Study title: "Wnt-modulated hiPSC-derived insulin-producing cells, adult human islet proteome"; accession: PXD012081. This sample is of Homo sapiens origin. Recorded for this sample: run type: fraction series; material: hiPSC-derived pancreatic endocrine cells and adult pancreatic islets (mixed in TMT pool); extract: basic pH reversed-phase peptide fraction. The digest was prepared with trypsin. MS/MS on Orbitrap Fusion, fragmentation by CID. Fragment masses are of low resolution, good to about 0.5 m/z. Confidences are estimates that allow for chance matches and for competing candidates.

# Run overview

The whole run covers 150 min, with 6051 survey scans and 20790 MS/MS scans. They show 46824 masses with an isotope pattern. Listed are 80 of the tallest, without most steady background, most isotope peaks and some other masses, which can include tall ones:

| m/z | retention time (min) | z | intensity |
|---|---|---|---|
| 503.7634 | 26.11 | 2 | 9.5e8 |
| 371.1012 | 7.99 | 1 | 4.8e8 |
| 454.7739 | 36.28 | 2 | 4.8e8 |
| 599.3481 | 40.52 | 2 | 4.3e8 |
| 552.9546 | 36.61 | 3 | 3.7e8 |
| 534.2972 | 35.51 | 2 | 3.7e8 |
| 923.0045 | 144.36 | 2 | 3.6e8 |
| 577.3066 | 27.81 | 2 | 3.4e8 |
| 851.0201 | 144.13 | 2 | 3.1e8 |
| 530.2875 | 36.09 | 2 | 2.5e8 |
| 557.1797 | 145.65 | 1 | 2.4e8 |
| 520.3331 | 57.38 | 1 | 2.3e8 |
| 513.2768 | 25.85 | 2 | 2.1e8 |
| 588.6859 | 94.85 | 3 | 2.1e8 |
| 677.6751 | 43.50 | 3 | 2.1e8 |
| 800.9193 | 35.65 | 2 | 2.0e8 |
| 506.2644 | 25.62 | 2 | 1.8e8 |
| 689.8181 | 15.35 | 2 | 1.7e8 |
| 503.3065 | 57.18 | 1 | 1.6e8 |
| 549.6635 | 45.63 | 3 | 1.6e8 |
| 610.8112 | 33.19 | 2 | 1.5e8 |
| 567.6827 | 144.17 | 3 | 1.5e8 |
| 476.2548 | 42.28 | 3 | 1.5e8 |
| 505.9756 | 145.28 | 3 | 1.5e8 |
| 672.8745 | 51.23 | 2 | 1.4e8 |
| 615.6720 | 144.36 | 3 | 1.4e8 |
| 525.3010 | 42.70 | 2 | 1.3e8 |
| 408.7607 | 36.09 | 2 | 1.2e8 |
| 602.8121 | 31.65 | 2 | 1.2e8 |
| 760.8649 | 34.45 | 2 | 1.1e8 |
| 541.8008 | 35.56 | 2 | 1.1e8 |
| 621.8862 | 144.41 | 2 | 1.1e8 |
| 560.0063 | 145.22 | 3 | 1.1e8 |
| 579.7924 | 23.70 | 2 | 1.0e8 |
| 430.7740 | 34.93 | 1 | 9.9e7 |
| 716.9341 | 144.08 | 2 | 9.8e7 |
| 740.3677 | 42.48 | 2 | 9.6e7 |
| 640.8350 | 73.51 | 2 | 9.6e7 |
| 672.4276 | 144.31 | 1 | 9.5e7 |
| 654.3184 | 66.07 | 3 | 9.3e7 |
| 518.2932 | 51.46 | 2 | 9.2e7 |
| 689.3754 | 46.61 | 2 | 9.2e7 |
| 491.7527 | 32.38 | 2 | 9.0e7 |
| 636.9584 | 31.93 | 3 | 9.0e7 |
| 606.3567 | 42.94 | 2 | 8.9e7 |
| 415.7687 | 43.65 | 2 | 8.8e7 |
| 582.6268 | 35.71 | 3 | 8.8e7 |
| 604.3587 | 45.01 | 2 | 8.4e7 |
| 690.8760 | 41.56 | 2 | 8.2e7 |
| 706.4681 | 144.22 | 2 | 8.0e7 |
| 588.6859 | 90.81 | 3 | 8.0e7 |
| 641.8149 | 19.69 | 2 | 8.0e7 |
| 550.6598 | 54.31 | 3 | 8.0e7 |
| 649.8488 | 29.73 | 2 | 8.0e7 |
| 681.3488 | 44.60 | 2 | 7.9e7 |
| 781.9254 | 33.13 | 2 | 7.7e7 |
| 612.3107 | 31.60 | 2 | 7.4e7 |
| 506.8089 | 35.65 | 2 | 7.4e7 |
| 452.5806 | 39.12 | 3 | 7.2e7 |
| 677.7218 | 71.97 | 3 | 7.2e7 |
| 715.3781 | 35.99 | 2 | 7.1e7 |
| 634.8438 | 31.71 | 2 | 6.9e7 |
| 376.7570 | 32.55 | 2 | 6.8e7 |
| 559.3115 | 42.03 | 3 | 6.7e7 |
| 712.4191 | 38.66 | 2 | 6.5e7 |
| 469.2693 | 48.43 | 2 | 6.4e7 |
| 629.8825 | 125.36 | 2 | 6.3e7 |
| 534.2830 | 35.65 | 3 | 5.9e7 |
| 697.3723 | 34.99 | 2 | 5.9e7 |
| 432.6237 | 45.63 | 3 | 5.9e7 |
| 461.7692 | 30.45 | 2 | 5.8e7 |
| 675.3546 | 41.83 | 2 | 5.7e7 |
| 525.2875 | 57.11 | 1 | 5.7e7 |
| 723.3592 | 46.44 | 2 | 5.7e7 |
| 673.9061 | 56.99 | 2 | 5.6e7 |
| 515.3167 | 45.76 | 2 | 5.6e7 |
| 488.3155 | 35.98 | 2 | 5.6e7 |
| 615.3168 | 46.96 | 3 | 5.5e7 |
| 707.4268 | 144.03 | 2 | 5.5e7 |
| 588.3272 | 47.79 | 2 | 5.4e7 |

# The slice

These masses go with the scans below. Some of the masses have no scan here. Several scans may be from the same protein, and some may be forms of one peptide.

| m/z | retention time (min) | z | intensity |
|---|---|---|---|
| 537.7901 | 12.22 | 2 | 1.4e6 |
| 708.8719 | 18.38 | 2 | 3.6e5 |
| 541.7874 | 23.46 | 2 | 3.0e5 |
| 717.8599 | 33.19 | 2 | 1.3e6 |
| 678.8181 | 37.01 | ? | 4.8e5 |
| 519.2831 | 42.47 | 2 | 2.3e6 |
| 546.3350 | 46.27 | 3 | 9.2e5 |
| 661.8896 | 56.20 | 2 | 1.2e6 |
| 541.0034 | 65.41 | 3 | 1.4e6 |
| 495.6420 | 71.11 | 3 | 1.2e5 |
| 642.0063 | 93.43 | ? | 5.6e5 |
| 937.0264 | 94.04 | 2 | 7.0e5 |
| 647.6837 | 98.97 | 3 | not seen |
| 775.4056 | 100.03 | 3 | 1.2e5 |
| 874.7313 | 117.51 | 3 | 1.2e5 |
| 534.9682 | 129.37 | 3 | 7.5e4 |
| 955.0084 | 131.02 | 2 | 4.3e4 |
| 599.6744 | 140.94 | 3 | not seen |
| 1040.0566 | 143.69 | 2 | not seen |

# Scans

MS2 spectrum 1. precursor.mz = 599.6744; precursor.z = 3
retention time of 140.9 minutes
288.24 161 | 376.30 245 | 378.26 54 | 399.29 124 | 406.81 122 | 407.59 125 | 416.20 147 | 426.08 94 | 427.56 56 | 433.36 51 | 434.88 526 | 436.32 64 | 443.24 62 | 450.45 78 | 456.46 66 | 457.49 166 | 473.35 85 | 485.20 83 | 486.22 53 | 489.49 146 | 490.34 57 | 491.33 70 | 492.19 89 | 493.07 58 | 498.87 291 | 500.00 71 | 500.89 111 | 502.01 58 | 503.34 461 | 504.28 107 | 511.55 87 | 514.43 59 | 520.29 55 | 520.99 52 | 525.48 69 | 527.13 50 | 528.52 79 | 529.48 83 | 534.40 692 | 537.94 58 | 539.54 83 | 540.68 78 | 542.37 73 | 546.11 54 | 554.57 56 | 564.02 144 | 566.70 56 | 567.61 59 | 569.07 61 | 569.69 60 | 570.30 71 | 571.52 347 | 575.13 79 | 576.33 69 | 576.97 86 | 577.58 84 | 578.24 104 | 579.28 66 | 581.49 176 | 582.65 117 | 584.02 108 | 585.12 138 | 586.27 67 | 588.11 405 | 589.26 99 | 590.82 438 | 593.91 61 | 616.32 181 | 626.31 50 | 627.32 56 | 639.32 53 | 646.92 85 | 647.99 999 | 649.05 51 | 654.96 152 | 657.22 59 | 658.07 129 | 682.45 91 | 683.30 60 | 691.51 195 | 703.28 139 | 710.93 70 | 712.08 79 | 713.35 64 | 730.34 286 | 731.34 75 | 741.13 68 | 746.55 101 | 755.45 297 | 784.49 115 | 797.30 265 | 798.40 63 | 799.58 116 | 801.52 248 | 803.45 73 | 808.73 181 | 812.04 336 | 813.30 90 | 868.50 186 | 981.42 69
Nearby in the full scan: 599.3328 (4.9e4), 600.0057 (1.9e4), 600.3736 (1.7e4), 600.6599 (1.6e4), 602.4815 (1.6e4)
Fragment annotation: 288.24 [y(2)] | 416.20 [y(3)] | 503.34 [y(4)] | 616.32 [y(5)] | 730.34 [y(6)] | 801.52 [y(7)] | 500.89 [y(9)^2+] | 571.52 [b(3)] | 797.30 [b(5)] | 868.50 [b(6)] | 434.88 [b(6)^2+] | 498.87 [b(7)^2+] | 534.40 [b(8)^2+] | 647.99 [b(10)^2+] | 691.51 [b(11)^2+] | 755.45 [b(12)^2+] | 812.04 [b(13)^2+] | 399.29 [y(3)-NH3 or b(5)^2+] | 504.28 [y(4) isotope] | 731.34 [y(6) isotope] | 798.40 [b(5) isotope]
Possible peptides: {"(tmt)-IDLPEAQANLSQLR": 0.99}

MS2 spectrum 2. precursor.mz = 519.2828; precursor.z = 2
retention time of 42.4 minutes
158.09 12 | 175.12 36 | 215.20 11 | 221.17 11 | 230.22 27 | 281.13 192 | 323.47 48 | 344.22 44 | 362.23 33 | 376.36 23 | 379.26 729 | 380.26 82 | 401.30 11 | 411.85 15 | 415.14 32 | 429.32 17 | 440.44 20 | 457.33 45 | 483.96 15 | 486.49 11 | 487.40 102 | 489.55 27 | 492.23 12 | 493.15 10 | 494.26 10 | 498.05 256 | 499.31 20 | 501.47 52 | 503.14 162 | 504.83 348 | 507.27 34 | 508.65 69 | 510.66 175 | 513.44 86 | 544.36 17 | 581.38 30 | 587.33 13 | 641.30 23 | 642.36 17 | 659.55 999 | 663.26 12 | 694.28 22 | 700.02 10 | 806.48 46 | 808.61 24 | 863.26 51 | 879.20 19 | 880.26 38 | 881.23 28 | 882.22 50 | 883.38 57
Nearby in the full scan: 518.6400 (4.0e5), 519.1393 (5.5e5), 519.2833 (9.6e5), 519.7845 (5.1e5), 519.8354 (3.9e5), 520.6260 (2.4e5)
Fragment annotation: 175.12 [y(1)] | 379.26 [y(3)] | 581.38 [y(5)] | 694.28 [y(6)] | 344.22 [b(1)] | 457.33 [b(2)] | 659.55 [b(4)] | 806.48 [b(5)] | 362.23 [y(3)-NH3] | 440.44 [b(2)-NH3] | 641.30 [b(4)-H2O] | 380.26 [y(3) isotope]
Possible peptides: {"(tmt)-NISDFGR": 0.99}

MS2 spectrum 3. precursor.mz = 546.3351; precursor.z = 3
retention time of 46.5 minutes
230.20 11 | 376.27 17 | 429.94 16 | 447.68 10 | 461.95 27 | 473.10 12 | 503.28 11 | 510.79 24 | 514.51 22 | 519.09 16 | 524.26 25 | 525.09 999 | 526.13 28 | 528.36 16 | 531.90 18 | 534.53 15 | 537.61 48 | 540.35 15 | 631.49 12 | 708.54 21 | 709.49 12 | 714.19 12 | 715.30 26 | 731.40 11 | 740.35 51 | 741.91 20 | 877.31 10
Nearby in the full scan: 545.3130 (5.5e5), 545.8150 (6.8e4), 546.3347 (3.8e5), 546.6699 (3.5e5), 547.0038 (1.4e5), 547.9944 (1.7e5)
Fragment annotation: 715.30 [y(4)] | 461.95 [b(4)^2+] | 510.79 [b(5)^2+]
Possible peptides: {"(tmt)-K(tmt)M(ox)TSPLEK(tmt)": 0.90}

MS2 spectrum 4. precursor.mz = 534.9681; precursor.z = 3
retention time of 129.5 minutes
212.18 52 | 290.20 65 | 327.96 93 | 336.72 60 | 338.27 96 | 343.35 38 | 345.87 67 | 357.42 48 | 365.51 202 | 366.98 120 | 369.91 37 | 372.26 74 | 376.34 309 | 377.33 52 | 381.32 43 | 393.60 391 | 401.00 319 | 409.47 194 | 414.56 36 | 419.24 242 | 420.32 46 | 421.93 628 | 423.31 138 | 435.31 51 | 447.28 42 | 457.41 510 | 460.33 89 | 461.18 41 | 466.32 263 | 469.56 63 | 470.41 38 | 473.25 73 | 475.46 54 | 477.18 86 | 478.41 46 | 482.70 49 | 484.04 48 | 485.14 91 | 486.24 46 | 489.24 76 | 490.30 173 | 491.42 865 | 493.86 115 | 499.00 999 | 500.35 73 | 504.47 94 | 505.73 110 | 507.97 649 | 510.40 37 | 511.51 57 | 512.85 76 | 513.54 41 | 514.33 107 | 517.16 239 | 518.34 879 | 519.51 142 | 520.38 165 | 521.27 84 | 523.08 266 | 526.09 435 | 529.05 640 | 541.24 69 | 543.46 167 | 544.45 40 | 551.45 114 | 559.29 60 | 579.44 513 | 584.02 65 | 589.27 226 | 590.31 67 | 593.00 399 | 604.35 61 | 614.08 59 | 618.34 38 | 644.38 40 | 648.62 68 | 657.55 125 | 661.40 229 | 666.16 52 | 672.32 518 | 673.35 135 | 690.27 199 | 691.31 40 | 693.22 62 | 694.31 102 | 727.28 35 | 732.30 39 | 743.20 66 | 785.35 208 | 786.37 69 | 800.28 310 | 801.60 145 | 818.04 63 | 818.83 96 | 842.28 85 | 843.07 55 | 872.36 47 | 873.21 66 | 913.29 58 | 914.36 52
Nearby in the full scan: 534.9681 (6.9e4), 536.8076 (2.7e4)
Fragment annotation: 290.20 [y(2)] | 419.24 [y(3)] | 518.34 [y(4)] | 589.27 [y(5)] | 690.27 [y(6)] | 466.32 [y(9)^2+] | 523.08 [y(10)^2+] | 559.29 [b(3)] | 672.32 [b(4)] | 785.35 [b(5)] | 421.93 [b(6)^2+] | 457.41 [b(7)^2+] | 507.97 [b(8)^2+] | 543.46 [b(9)^2+] | 593.00 [b(10)^2+] | 657.55 [b(11)^2+] | 499.00 [b(8)-H2O^2+] | 529.05 [p-H2O^3+] | 420.32 [y(3) isotope] | 519.51 [y(4) isotope] | 590.31 [y(5) isotope] | 673.35 [b(4) isotope] | 691.31 [y(6) isotope] | 786.37 [b(5) isotope]
Possible peptides: {"(tmt)-DLTLLGATAVEDR": 0.99}

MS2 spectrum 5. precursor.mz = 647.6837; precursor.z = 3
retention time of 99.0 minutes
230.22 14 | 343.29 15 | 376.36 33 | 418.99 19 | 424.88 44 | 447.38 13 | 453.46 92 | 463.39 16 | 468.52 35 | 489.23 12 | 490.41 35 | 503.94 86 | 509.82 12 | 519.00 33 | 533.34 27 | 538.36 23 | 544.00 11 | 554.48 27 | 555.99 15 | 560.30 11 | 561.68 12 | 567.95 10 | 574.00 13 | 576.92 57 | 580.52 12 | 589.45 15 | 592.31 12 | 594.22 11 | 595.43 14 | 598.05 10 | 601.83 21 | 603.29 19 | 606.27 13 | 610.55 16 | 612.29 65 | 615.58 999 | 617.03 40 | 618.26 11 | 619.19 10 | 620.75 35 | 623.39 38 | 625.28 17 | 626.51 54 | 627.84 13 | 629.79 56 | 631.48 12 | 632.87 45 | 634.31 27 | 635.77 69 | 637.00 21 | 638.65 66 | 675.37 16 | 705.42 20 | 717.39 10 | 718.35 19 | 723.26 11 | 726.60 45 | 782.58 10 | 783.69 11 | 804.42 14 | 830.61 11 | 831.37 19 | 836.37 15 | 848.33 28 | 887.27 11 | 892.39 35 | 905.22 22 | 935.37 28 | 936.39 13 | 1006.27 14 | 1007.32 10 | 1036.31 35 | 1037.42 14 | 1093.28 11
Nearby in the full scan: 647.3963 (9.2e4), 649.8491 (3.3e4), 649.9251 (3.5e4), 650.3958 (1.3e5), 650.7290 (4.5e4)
Fragment annotation: 490.41 [y(3)] | 848.33 [y(6)] | 424.88 [y(6)^2+] | 905.22 [y(7)] | 453.46 [y(7)^2+] | 503.94 [y(8)^2+] | 935.37 [b(6)] | 1036.31 [b(7)] | 538.36 [b(8)-H2O^2+] | 936.39 [b(6) isotope] | 1037.42 [b(7) isotope]
Possible peptides: {"(tmt)-AYC(cam)VLVTGPNM(ox)GGK(tmt)": 0.99}

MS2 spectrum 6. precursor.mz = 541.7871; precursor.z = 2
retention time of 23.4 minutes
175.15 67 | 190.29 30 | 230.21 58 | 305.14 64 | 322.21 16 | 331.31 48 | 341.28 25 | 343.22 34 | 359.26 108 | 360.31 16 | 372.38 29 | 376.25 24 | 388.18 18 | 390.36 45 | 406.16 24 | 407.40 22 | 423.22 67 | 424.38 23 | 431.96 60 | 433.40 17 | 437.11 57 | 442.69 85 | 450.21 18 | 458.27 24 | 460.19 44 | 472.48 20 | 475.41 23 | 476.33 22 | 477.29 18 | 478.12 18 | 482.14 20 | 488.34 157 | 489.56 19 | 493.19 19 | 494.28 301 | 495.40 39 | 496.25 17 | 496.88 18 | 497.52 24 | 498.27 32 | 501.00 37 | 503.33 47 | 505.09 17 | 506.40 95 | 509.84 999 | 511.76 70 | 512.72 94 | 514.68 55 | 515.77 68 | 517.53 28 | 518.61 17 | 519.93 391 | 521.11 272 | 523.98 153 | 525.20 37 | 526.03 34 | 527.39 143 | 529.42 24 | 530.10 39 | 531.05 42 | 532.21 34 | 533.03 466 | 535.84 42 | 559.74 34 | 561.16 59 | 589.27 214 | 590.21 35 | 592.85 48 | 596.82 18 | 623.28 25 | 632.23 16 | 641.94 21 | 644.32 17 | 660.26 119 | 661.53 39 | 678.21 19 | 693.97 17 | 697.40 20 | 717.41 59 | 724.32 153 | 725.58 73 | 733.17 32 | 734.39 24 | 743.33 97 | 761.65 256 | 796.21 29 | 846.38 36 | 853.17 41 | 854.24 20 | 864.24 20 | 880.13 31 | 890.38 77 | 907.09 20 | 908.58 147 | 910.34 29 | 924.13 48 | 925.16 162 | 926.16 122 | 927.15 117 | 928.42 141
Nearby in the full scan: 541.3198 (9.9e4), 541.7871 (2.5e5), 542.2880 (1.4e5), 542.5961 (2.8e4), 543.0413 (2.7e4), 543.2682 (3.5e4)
Fragment annotation: 175.15 [y(1)] | 322.21 [y(2)] | 423.22 [y(3)] | 494.28 [y(4)] | 623.28 [y(5)] | 724.32 [y(6)] | 359.26 [b(1)] | 460.19 [b(2)] | 589.27 [b(3)] | 660.26 [b(4)] | 908.58 [b(6)] | 305.14 [y(2)-NH3] | 406.16 [y(3)-NH3] | 743.33 [b(5)-H2O] | 890.38 [b(6)-H2O] | 331.31 [a(1)] | 533.03 [p-H2O^2+] | 360.31 [b(1) isotope] | 424.38 [y(3) isotope] | 495.40 [y(4) isotope] | 590.21 [b(3) isotope]
Possible peptides: {"(tmt)-ETEATFR": 0.99}

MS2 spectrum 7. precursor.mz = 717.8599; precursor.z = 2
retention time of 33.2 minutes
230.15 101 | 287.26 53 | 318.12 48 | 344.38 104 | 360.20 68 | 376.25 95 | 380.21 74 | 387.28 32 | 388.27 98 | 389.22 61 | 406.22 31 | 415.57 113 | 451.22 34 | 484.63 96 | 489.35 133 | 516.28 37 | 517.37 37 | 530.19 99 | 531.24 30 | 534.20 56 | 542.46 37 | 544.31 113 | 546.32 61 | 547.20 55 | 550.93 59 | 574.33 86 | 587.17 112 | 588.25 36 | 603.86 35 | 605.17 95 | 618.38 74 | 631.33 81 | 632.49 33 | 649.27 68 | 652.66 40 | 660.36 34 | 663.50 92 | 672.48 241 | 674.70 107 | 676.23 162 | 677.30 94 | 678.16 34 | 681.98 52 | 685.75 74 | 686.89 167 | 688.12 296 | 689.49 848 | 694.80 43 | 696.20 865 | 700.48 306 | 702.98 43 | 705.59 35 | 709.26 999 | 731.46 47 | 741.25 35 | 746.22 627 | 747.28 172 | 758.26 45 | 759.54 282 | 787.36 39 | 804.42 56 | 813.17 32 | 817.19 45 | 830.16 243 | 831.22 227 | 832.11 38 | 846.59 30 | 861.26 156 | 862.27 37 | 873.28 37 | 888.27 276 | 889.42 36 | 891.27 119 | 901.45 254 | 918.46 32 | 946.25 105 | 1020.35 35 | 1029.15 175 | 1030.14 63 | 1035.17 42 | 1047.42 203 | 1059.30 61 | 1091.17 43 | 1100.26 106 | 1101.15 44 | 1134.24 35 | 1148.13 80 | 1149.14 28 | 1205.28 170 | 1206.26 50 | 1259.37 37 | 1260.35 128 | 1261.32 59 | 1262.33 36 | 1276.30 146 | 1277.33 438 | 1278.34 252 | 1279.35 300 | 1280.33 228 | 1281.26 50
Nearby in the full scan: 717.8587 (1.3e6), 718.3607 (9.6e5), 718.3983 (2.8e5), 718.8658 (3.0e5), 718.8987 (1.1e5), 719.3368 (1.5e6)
Fragment annotation: 406.22 [y(3)] | 534.20 [y(4)] | 605.17 [y(5)] | 676.23 [y(6)] | 861.26 [y(8)] | 1047.42 [y(9)] | 287.26 [b(1)] | 388.27 [b(2)] | 574.33 [b(3)] | 688.12 [b(4)] | 759.54 [b(5)] | 830.16 [b(6)] | 901.45 [b(7)] | 1260.35 [b(10)] | 318.12 [y(2)-NH3] | 741.25 [b(5)-H2O] | 360.20 [a(2)] | 546.32 [a(3)] | 660.36 [a(4)] | 709.26 [p-H2O^2+] | 677.30 [y(6) isotope] | 862.27 [y(8) isotope] | 1261.32 [b(10) isotope]
Possible peptides: {"(tmt)-GTWNAAAQAC(cam)R": 0.99}

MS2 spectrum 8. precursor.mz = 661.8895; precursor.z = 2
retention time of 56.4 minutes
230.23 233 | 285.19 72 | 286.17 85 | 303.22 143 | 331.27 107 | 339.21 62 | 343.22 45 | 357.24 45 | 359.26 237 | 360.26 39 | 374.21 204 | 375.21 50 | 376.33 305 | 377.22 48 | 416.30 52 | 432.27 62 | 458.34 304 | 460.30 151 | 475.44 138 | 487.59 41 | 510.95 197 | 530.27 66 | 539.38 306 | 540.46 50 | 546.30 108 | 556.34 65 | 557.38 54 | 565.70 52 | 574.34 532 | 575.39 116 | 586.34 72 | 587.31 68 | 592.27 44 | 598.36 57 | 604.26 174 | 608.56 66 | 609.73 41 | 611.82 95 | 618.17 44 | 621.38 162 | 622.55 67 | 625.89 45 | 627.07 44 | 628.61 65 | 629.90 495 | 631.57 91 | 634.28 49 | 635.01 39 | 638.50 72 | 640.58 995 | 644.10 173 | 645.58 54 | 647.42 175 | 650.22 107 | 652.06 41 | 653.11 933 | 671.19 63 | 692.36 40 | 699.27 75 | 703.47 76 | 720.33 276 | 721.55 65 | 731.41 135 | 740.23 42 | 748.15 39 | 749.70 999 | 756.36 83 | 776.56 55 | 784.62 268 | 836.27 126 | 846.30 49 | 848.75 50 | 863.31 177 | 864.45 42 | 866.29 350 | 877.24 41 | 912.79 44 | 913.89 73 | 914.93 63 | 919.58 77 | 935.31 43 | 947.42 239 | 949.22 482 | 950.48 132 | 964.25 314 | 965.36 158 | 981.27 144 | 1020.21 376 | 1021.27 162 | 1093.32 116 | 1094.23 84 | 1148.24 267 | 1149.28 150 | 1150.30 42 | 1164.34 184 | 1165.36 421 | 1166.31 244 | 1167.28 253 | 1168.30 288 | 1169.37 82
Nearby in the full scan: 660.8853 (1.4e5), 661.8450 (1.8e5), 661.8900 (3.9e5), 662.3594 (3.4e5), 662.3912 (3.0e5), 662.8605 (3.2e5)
Fragment annotation: 376.33 [y(1)] | 539.38 [y(2)] | 749.70 [y(4)] | 863.31 [y(5)] | 359.26 [b(1)] | 460.30 [b(2)] | 574.34 [b(3)] | 784.62 [b(5)] | 947.42 [b(6)] | 556.34 [b(3)-H2O] | 331.27 [a(1)] | 546.30 [a(3)] | 919.58 [a(6)] | 653.11 [p-H2O^2+] | 360.26 [b(1) isotope] | 377.22 [y(1) isotope] | 540.46 [y(2) isotope] | 575.39 [b(3) isotope] | 864.45 [y(5) isotope]
Possible peptides: {"(tmt)-ETNPLYK(tmt)": 0.95}

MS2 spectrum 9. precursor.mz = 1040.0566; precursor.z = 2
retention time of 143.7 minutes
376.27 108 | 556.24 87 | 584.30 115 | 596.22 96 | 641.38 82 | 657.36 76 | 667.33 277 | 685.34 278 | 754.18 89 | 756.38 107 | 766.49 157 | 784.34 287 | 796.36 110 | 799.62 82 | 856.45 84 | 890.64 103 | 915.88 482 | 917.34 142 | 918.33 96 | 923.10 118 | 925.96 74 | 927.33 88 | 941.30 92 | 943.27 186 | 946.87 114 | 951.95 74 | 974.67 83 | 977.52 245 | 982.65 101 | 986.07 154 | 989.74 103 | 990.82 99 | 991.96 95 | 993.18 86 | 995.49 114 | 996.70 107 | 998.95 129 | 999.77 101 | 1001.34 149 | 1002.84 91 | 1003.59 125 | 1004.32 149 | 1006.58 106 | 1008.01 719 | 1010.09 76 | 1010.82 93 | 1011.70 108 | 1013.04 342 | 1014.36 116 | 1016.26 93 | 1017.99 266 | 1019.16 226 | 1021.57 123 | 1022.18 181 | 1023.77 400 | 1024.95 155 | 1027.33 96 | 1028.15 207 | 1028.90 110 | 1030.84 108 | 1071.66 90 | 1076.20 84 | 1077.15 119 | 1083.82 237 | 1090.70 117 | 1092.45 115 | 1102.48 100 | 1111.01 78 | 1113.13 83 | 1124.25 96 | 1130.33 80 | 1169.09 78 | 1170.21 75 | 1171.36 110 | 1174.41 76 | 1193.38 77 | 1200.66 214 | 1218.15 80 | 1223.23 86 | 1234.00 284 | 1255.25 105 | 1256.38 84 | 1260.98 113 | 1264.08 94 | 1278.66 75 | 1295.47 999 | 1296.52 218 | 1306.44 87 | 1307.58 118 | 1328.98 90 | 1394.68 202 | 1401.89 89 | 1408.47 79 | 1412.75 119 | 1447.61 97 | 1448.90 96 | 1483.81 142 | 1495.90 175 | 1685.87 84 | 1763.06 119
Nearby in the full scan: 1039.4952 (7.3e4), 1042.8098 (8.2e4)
Fragment annotation: 596.22 [y(5)] | 796.36 [y(7)] | 1295.47 [y(11)] | 1394.68 [y(12)] | 584.30 [b(4)] | 685.34 [b(5)] | 784.34 [b(6)] | 1412.75 [b(11)] | 1483.81 [b(12)] | 1278.66 [y(11)-NH3] | 766.49 [b(6)-H2O] | 657.36 [a(5)] | 756.38 [a(6)] | 556.24 [a(4) or y(9)^2+] | 667.33 [y(6) or b(5)-H2O] | 1296.52 [y(11) isotope]
Possible peptides: {"(tmt)-SGPLTVPSWEEAPQVPR": 0.99}

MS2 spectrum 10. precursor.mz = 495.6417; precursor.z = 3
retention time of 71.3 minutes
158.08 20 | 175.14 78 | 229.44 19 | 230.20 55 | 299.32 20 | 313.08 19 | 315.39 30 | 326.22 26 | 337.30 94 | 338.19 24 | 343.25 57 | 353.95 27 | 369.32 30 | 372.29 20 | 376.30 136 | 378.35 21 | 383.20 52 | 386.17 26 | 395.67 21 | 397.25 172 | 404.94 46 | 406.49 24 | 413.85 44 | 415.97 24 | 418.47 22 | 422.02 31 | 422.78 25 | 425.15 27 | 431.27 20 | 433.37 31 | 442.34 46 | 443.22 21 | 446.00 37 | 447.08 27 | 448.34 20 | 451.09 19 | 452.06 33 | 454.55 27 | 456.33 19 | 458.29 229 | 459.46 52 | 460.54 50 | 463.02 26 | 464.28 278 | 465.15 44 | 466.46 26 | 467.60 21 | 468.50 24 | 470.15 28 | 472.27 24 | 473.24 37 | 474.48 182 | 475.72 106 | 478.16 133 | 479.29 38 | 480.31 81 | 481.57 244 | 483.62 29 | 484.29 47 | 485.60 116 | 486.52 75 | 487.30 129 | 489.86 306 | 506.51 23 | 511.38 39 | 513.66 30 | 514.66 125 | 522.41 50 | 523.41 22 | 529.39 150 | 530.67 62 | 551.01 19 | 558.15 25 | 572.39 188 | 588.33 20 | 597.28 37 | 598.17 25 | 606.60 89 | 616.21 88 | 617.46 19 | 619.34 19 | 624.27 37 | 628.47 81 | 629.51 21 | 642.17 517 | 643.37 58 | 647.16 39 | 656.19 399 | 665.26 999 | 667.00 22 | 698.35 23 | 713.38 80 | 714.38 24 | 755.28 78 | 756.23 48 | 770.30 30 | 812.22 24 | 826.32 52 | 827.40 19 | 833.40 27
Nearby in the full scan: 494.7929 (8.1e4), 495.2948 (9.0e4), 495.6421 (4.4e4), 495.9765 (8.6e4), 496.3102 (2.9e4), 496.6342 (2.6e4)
Fragment annotation: 175.14 [y(1)] | 458.29 [y(4)] | 442.34 [b(2)] | 529.39 [b(3)] | 713.38 [b(5)] | 514.66 [b(8)^2+] | 606.60 [b(10)^2+] | 656.19 [b(11)^2+] | 511.38 [b(3)-H2O] | 489.86 [p-H2O^3+] | 459.46 [y(4) isotope] | 714.38 [b(5) isotope]
Possible peptides: {"(tmt)-LVSIAGTRPSVR": 0.99}

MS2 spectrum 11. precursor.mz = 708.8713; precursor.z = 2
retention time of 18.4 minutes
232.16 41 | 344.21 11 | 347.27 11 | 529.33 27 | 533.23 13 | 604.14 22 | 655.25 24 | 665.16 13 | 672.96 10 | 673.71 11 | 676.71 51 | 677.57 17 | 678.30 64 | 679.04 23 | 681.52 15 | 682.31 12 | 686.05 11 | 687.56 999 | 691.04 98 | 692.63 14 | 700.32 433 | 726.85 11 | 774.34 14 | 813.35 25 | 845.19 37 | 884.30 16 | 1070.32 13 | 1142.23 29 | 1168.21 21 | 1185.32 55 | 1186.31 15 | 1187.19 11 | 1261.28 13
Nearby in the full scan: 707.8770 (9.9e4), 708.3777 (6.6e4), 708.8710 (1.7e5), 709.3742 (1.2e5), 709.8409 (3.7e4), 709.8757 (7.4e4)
Fragment annotation: 232.16 [y(2)] | 604.14 [y(6)] | 845.19 [y(9)] | 813.35 [b(6)] | 1185.32 [b(10)] | 1186.31 [b(10) isotope]
Possible peptides: {"(tmt)-N(deam)ARAAVAGEDGR": 0.85, "(tmt)-NAR(cit)AAVAGEDGR": 0.05}
These differ only in where the modification sits.

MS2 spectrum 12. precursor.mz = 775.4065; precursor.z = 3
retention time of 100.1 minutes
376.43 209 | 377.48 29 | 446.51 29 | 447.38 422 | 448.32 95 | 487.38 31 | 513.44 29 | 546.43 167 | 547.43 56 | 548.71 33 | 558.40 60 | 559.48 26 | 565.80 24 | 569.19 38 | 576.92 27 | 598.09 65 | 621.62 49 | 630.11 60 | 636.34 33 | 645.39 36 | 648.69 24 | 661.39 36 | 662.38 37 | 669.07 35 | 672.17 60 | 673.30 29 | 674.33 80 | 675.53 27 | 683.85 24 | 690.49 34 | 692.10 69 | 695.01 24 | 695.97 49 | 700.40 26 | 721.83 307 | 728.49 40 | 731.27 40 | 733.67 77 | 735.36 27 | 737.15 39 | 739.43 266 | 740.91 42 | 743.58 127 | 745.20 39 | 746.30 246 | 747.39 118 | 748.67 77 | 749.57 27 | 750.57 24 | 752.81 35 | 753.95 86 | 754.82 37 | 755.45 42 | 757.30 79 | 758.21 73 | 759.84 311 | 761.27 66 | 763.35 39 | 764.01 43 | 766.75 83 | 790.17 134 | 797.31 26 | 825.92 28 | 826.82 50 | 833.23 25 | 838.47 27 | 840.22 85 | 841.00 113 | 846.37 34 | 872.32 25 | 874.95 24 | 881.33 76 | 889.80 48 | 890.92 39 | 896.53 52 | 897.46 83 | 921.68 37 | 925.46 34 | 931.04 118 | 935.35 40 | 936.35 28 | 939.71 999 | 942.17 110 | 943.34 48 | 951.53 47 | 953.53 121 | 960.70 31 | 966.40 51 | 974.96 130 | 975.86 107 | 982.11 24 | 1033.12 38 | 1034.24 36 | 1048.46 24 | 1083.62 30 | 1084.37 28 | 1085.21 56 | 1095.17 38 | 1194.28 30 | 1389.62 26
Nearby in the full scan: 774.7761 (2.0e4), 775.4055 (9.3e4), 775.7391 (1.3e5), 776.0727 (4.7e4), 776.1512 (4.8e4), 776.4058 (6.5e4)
Fragment annotation: 376.43 [y(1)] | 447.38 [y(2)] | 546.43 [y(3)] | 674.33 [y(4)] | 790.17 [y(12)^2+] | 840.22 [y(13)^2+] | 558.40 [b(4)] | 645.39 [b(5)] | 746.30 [b(6)] | 1389.62 [b(12)] | 939.71 [b(16)^2+] | 974.96 [b(17)^2+] | 766.75 [b(13)-H2O^2+ or b(13)-NH3^2+] | 377.48 [y(1) isotope] | 448.32 [y(2) isotope] | 547.43 [y(3) isotope] | 559.48 [b(4) isotope] | 747.39 [b(6) isotope]
Possible peptides: {"(tmt)-ASGISTPVSNDMC(cam)TQVAK(tmt)": 0.99}

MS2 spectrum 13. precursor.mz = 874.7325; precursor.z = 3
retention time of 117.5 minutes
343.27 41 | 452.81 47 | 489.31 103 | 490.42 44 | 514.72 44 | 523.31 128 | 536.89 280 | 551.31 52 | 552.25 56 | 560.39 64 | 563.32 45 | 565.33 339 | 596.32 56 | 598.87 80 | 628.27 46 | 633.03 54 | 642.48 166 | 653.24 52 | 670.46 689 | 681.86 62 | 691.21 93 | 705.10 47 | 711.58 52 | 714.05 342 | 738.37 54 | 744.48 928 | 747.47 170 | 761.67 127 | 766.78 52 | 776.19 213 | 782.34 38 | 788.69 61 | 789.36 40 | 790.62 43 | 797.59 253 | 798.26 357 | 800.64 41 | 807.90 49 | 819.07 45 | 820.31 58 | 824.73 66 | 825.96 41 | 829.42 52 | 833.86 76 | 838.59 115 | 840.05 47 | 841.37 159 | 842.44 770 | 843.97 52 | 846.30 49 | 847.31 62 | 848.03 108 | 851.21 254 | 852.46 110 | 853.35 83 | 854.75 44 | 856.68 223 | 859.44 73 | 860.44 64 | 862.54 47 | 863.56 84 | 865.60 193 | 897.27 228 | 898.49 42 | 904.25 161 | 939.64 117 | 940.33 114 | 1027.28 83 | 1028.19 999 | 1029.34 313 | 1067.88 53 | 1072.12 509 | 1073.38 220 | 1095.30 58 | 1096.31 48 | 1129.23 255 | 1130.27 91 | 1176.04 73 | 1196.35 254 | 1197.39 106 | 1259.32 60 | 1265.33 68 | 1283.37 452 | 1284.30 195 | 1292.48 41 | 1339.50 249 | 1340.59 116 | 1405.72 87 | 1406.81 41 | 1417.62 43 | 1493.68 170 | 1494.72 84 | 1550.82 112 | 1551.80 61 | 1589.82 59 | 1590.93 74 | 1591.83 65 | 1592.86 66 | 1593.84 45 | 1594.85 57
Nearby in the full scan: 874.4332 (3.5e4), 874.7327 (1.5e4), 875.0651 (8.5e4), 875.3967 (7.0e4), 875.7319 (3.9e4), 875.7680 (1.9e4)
Fragment annotation: 744.48 [y(7)] | 904.25 [y(8)] | 1072.12 [y(10)] | 536.89 [y(10)^2+] | 1129.23 [y(11)] | 565.33 [y(11)^2+] | 1339.50 [y(13)] | 670.46 [y(13)^2+] | 714.05 [y(14)^2+] | 798.26 [y(16)^2+] | 863.56 [y(17)^2+] | 551.31 [b(3)] | 897.27 [b(6)] | 1028.19 [b(7)] | 1196.35 [b(9)] | 598.87 [b(9)^2+] | 1283.37 [b(10)] | 691.21 [b(11)^2+] | 1493.68 [b(12)] | 747.47 [b(12)^2+] | 776.19 [b(13)^2+] | 939.64 [b(16)^2+] | 1176.04 [b(21)^2+] | 1027.28 [y(20)-H2O^2+] | 1265.33 [b(10)-H2O] | 1029.34 [b(7) isotope] | 1130.27 [y(11) isotope] | 1197.39 [b(9) isotope] | 1284.30 [b(10) isotope] | 1340.59 [y(13) isotope] | 1494.72 [b(12) isotope]
Possible peptides: {"(tmt)-SSFC(cam)GEMPASPLGPAC(cam)PSAGC(cam)PR": 0.99}

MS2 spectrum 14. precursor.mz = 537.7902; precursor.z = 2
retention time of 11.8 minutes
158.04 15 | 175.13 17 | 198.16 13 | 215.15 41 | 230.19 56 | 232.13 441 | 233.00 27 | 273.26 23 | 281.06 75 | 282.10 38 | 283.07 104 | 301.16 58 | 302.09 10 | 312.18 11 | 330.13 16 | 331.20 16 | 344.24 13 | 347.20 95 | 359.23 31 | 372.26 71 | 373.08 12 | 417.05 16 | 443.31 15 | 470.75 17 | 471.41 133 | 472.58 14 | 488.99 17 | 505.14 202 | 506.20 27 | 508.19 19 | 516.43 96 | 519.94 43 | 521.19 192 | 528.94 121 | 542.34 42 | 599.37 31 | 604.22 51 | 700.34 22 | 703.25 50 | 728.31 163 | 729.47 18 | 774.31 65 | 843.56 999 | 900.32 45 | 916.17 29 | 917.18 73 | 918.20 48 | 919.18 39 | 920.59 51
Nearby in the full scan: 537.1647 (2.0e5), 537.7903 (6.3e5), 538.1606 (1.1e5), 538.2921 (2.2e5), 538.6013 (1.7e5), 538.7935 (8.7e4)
Against scan 11, this peptide measures about 342.16 Da lighter. Shared peaks include scan 11's y(2) and y(6). Moved by the same mass: scan 11's b(6) to 471.41 (b(3) here), b(10) to 843.56 (b(7) here).
Fragment annotation: 175.13 [y(1)] | 232.13 [y(2)] | 347.20 [y(3)] | 604.22 [y(6)] | 703.25 [y(7)] | 774.31 [y(8)] | 301.16 [b(1)] | 372.26 [b(2)] | 471.41 [b(3)] | 542.34 [b(4)] | 599.37 [b(5)] | 728.31 [b(6)] | 843.56 [b(7)] | 900.32 [b(8)] | 215.15 [y(2)-NH3] | 273.26 [a(1)] | 700.34 [a(6)] | 528.94 [p-H2O^2+] | 373.08 [b(2) isotope] | 472.58 [b(3) isotope] | 729.47 [b(6) isotope]
Possible peptides: {"(tmt)-AAVAGEDGR": 0.99}

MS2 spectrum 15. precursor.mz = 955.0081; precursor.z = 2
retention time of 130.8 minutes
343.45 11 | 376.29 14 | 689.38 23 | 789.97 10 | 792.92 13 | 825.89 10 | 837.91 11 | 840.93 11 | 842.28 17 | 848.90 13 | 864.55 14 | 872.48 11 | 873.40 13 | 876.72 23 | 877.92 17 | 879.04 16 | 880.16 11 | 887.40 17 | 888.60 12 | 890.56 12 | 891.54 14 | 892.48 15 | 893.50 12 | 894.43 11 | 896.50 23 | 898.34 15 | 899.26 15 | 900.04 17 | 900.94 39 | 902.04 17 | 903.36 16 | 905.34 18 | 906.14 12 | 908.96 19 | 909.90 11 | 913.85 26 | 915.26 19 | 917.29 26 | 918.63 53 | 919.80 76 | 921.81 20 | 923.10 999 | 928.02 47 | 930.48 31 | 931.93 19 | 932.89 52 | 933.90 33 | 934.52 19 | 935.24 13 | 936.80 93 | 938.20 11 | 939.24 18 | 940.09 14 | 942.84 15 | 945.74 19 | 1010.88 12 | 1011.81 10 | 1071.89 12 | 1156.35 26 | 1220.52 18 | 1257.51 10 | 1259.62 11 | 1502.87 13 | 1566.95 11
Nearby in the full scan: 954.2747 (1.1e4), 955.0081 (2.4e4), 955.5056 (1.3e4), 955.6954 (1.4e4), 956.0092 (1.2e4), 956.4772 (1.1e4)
Fragment annotation: 689.38 [b(5)]
Possible peptides: {"(tmt)-LTGSTPM(ox)QVVTC(cam)LTR": 0.90}

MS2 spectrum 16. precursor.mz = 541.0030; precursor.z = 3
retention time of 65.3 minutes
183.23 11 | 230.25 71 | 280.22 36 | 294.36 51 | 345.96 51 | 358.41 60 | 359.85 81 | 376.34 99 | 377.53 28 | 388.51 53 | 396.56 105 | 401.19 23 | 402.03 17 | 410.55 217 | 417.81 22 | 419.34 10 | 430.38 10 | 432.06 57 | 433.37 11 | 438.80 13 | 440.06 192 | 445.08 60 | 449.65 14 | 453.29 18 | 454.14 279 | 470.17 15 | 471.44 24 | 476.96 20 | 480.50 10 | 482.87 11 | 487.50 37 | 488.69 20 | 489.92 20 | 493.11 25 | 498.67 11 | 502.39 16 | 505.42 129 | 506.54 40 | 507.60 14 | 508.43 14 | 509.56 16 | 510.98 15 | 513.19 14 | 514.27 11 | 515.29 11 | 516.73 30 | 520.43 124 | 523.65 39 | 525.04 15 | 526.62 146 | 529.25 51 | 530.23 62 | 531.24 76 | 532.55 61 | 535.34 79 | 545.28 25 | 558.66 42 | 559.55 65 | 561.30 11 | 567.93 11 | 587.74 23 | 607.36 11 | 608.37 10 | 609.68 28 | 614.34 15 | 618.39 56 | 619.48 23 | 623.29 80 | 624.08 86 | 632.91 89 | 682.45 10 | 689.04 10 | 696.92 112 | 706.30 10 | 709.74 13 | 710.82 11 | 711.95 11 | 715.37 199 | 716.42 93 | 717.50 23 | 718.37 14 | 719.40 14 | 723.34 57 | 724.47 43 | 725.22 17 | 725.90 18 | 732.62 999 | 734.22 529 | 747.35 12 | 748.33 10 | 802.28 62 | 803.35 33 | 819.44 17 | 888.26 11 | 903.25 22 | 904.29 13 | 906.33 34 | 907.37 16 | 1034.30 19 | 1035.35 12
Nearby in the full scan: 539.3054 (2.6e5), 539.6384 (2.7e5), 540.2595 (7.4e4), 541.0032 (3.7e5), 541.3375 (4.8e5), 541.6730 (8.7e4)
Fragment annotation: 376.34 [y(1)] | 505.42 [y(2)] | 618.39 [y(3)] | 715.37 [y(4)] | 294.36 [b(1)^2+] | 359.85 [b(2)^2+] | 410.55 [b(3)^2+] | 454.14 [b(4)^2+] | 623.29 [b(7)^2+] | 377.53 [y(1) isotope] | 506.54 [y(2) isotope] | 619.48 [y(3) isotope] | 716.42 [y(4) isotope]
Possible peptides: {"(tmt)-K(tmt)MTSPLEK(tmt)": 0.99}

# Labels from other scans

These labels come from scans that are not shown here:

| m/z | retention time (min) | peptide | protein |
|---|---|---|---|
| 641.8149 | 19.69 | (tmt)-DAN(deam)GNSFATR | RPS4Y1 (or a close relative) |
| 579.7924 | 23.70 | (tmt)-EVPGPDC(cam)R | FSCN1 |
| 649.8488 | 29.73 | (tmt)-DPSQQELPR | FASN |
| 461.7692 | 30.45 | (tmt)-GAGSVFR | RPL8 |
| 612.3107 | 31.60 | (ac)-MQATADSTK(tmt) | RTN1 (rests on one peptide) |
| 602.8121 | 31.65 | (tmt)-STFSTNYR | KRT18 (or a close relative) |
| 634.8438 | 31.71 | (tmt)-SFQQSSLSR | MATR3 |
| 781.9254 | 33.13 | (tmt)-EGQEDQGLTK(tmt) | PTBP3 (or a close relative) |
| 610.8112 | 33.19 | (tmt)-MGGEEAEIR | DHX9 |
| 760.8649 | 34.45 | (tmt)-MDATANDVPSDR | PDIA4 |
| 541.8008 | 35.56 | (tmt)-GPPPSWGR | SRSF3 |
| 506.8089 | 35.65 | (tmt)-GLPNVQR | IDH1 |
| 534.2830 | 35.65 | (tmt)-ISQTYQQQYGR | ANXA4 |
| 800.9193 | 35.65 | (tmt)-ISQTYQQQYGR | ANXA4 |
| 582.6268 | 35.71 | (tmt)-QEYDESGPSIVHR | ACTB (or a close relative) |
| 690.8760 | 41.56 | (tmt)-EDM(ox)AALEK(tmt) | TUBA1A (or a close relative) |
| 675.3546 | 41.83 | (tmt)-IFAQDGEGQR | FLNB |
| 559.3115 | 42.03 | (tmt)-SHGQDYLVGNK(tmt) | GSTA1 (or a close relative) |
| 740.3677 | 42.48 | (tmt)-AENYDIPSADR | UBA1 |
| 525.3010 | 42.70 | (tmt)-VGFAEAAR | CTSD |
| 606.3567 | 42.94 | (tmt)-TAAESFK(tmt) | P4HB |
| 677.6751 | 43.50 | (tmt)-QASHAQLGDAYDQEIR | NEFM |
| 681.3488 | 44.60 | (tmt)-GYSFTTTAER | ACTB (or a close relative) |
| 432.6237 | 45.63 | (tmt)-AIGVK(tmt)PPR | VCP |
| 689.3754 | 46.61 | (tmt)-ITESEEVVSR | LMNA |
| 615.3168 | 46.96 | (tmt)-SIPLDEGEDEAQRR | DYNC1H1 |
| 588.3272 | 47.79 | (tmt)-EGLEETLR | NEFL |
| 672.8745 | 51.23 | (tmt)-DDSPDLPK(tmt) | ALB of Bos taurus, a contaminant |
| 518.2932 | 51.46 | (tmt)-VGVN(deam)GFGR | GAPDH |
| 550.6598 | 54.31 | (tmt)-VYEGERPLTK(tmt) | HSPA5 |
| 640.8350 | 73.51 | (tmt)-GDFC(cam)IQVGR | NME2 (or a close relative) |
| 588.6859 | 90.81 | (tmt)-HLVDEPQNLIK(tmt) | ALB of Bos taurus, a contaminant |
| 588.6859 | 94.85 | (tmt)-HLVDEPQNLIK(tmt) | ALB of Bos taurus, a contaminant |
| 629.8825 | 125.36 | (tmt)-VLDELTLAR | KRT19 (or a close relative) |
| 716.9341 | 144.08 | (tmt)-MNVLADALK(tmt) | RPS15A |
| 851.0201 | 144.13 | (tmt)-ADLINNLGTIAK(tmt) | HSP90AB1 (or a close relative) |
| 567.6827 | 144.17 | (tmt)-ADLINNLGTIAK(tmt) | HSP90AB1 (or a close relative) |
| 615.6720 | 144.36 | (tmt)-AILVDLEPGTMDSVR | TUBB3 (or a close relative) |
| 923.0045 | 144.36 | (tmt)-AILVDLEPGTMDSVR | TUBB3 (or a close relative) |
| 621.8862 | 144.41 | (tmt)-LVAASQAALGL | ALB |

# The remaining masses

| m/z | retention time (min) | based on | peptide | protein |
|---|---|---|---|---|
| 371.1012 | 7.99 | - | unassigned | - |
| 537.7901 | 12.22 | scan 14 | (tmt)-AAVAGEDGR | HNRNPC (or a close relative) |
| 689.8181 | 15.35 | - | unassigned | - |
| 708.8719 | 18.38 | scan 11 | (tmt)-N(deam)ARAAVAGEDGR (site uncertain) | HNRNPC (or a close relative) |
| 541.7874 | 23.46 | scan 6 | (tmt)-ETEATFR | GPC2 |
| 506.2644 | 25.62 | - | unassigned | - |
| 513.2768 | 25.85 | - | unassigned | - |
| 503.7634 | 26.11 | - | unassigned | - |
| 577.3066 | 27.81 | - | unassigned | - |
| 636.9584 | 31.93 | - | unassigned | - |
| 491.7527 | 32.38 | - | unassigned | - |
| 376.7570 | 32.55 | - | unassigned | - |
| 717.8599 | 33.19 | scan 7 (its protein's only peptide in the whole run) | (tmt)-GTWNAAAQAC(cam)R | FREM1 (rests on one peptide) |
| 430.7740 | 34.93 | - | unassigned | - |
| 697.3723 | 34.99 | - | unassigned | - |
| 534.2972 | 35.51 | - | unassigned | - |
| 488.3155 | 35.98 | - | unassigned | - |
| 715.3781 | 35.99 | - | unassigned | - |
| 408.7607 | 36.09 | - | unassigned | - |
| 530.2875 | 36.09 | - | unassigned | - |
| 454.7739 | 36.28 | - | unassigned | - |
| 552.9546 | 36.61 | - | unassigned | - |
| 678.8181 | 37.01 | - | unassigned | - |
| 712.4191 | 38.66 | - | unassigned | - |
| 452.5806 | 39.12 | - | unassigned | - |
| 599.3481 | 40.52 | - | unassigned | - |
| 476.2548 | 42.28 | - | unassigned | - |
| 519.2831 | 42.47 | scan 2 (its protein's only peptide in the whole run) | (tmt)-NISDFGR | EHMT1 (rests on one peptide) |
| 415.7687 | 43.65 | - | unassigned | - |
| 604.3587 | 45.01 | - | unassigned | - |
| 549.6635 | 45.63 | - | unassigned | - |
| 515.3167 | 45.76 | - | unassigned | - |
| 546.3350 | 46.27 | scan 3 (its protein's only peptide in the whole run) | (tmt)-K(tmt)M(ox)TSPLEK(tmt) | ME2 (rests on one peptide) |
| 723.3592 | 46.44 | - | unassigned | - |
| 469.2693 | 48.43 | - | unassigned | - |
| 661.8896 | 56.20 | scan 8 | (tmt)-ETNPLYK(tmt) | ELP4 |
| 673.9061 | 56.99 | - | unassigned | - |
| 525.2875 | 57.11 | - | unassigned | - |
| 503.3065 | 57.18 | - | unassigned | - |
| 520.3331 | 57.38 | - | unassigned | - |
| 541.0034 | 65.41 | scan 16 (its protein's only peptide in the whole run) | (tmt)-K(tmt)MTSPLEK(tmt) | ME2 (rests on one peptide) |
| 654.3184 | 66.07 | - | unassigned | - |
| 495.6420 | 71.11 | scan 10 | (tmt)-LVSIAGTRPSVR | ELP4 |
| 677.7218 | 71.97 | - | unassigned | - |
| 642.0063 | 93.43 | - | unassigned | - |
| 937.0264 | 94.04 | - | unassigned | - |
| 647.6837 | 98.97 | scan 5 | (tmt)-AYC(cam)VLVTGPNM(ox)GGK(tmt) | MSH6 |
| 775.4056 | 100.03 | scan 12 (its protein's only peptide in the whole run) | (tmt)-ASGISTPVSNDMC(cam)TQVAK(tmt) | ADAMTSL1 (rests on one peptide) |
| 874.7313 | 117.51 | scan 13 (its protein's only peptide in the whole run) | (tmt)-SSFC(cam)GEMPASPLGPAC(cam)PSAGC(cam)PR | SLC15A3 (rests on one peptide) |
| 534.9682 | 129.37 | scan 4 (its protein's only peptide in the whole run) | (tmt)-DLTLLGATAVEDR | ATP11A (rests on one peptide) |
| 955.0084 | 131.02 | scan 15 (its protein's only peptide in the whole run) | (tmt)-LTGSTPM(ox)QVVTC(cam)LTR | NISCH (rests on one peptide) |
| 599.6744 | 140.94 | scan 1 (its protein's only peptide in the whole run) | (tmt)-IDLPEAQANLSQLR | MTG2 (rests on one peptide) |
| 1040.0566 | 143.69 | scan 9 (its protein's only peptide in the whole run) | (tmt)-SGPLTVPSWEEAPQVPR | CNTROB (rests on one peptide) |
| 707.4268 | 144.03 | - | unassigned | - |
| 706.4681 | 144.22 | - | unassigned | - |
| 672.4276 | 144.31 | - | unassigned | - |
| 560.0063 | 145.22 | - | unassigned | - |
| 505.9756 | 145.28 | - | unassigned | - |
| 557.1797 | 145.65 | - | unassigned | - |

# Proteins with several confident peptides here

- Scans 8 and 10: 2 peptides of Elongator complex protein 4 (ELP4, Q96EB1). These scans cover residues 46-57 and 336-342 of its 424 residues.
- Scans 11 and 14: 2 peptides of Heterogeneous nuclear ribonucleoproteins C1/C2 (HNRNPC, P07910). These scans cover residues 62-73 of its 306 residues. Each could also come from a close relative.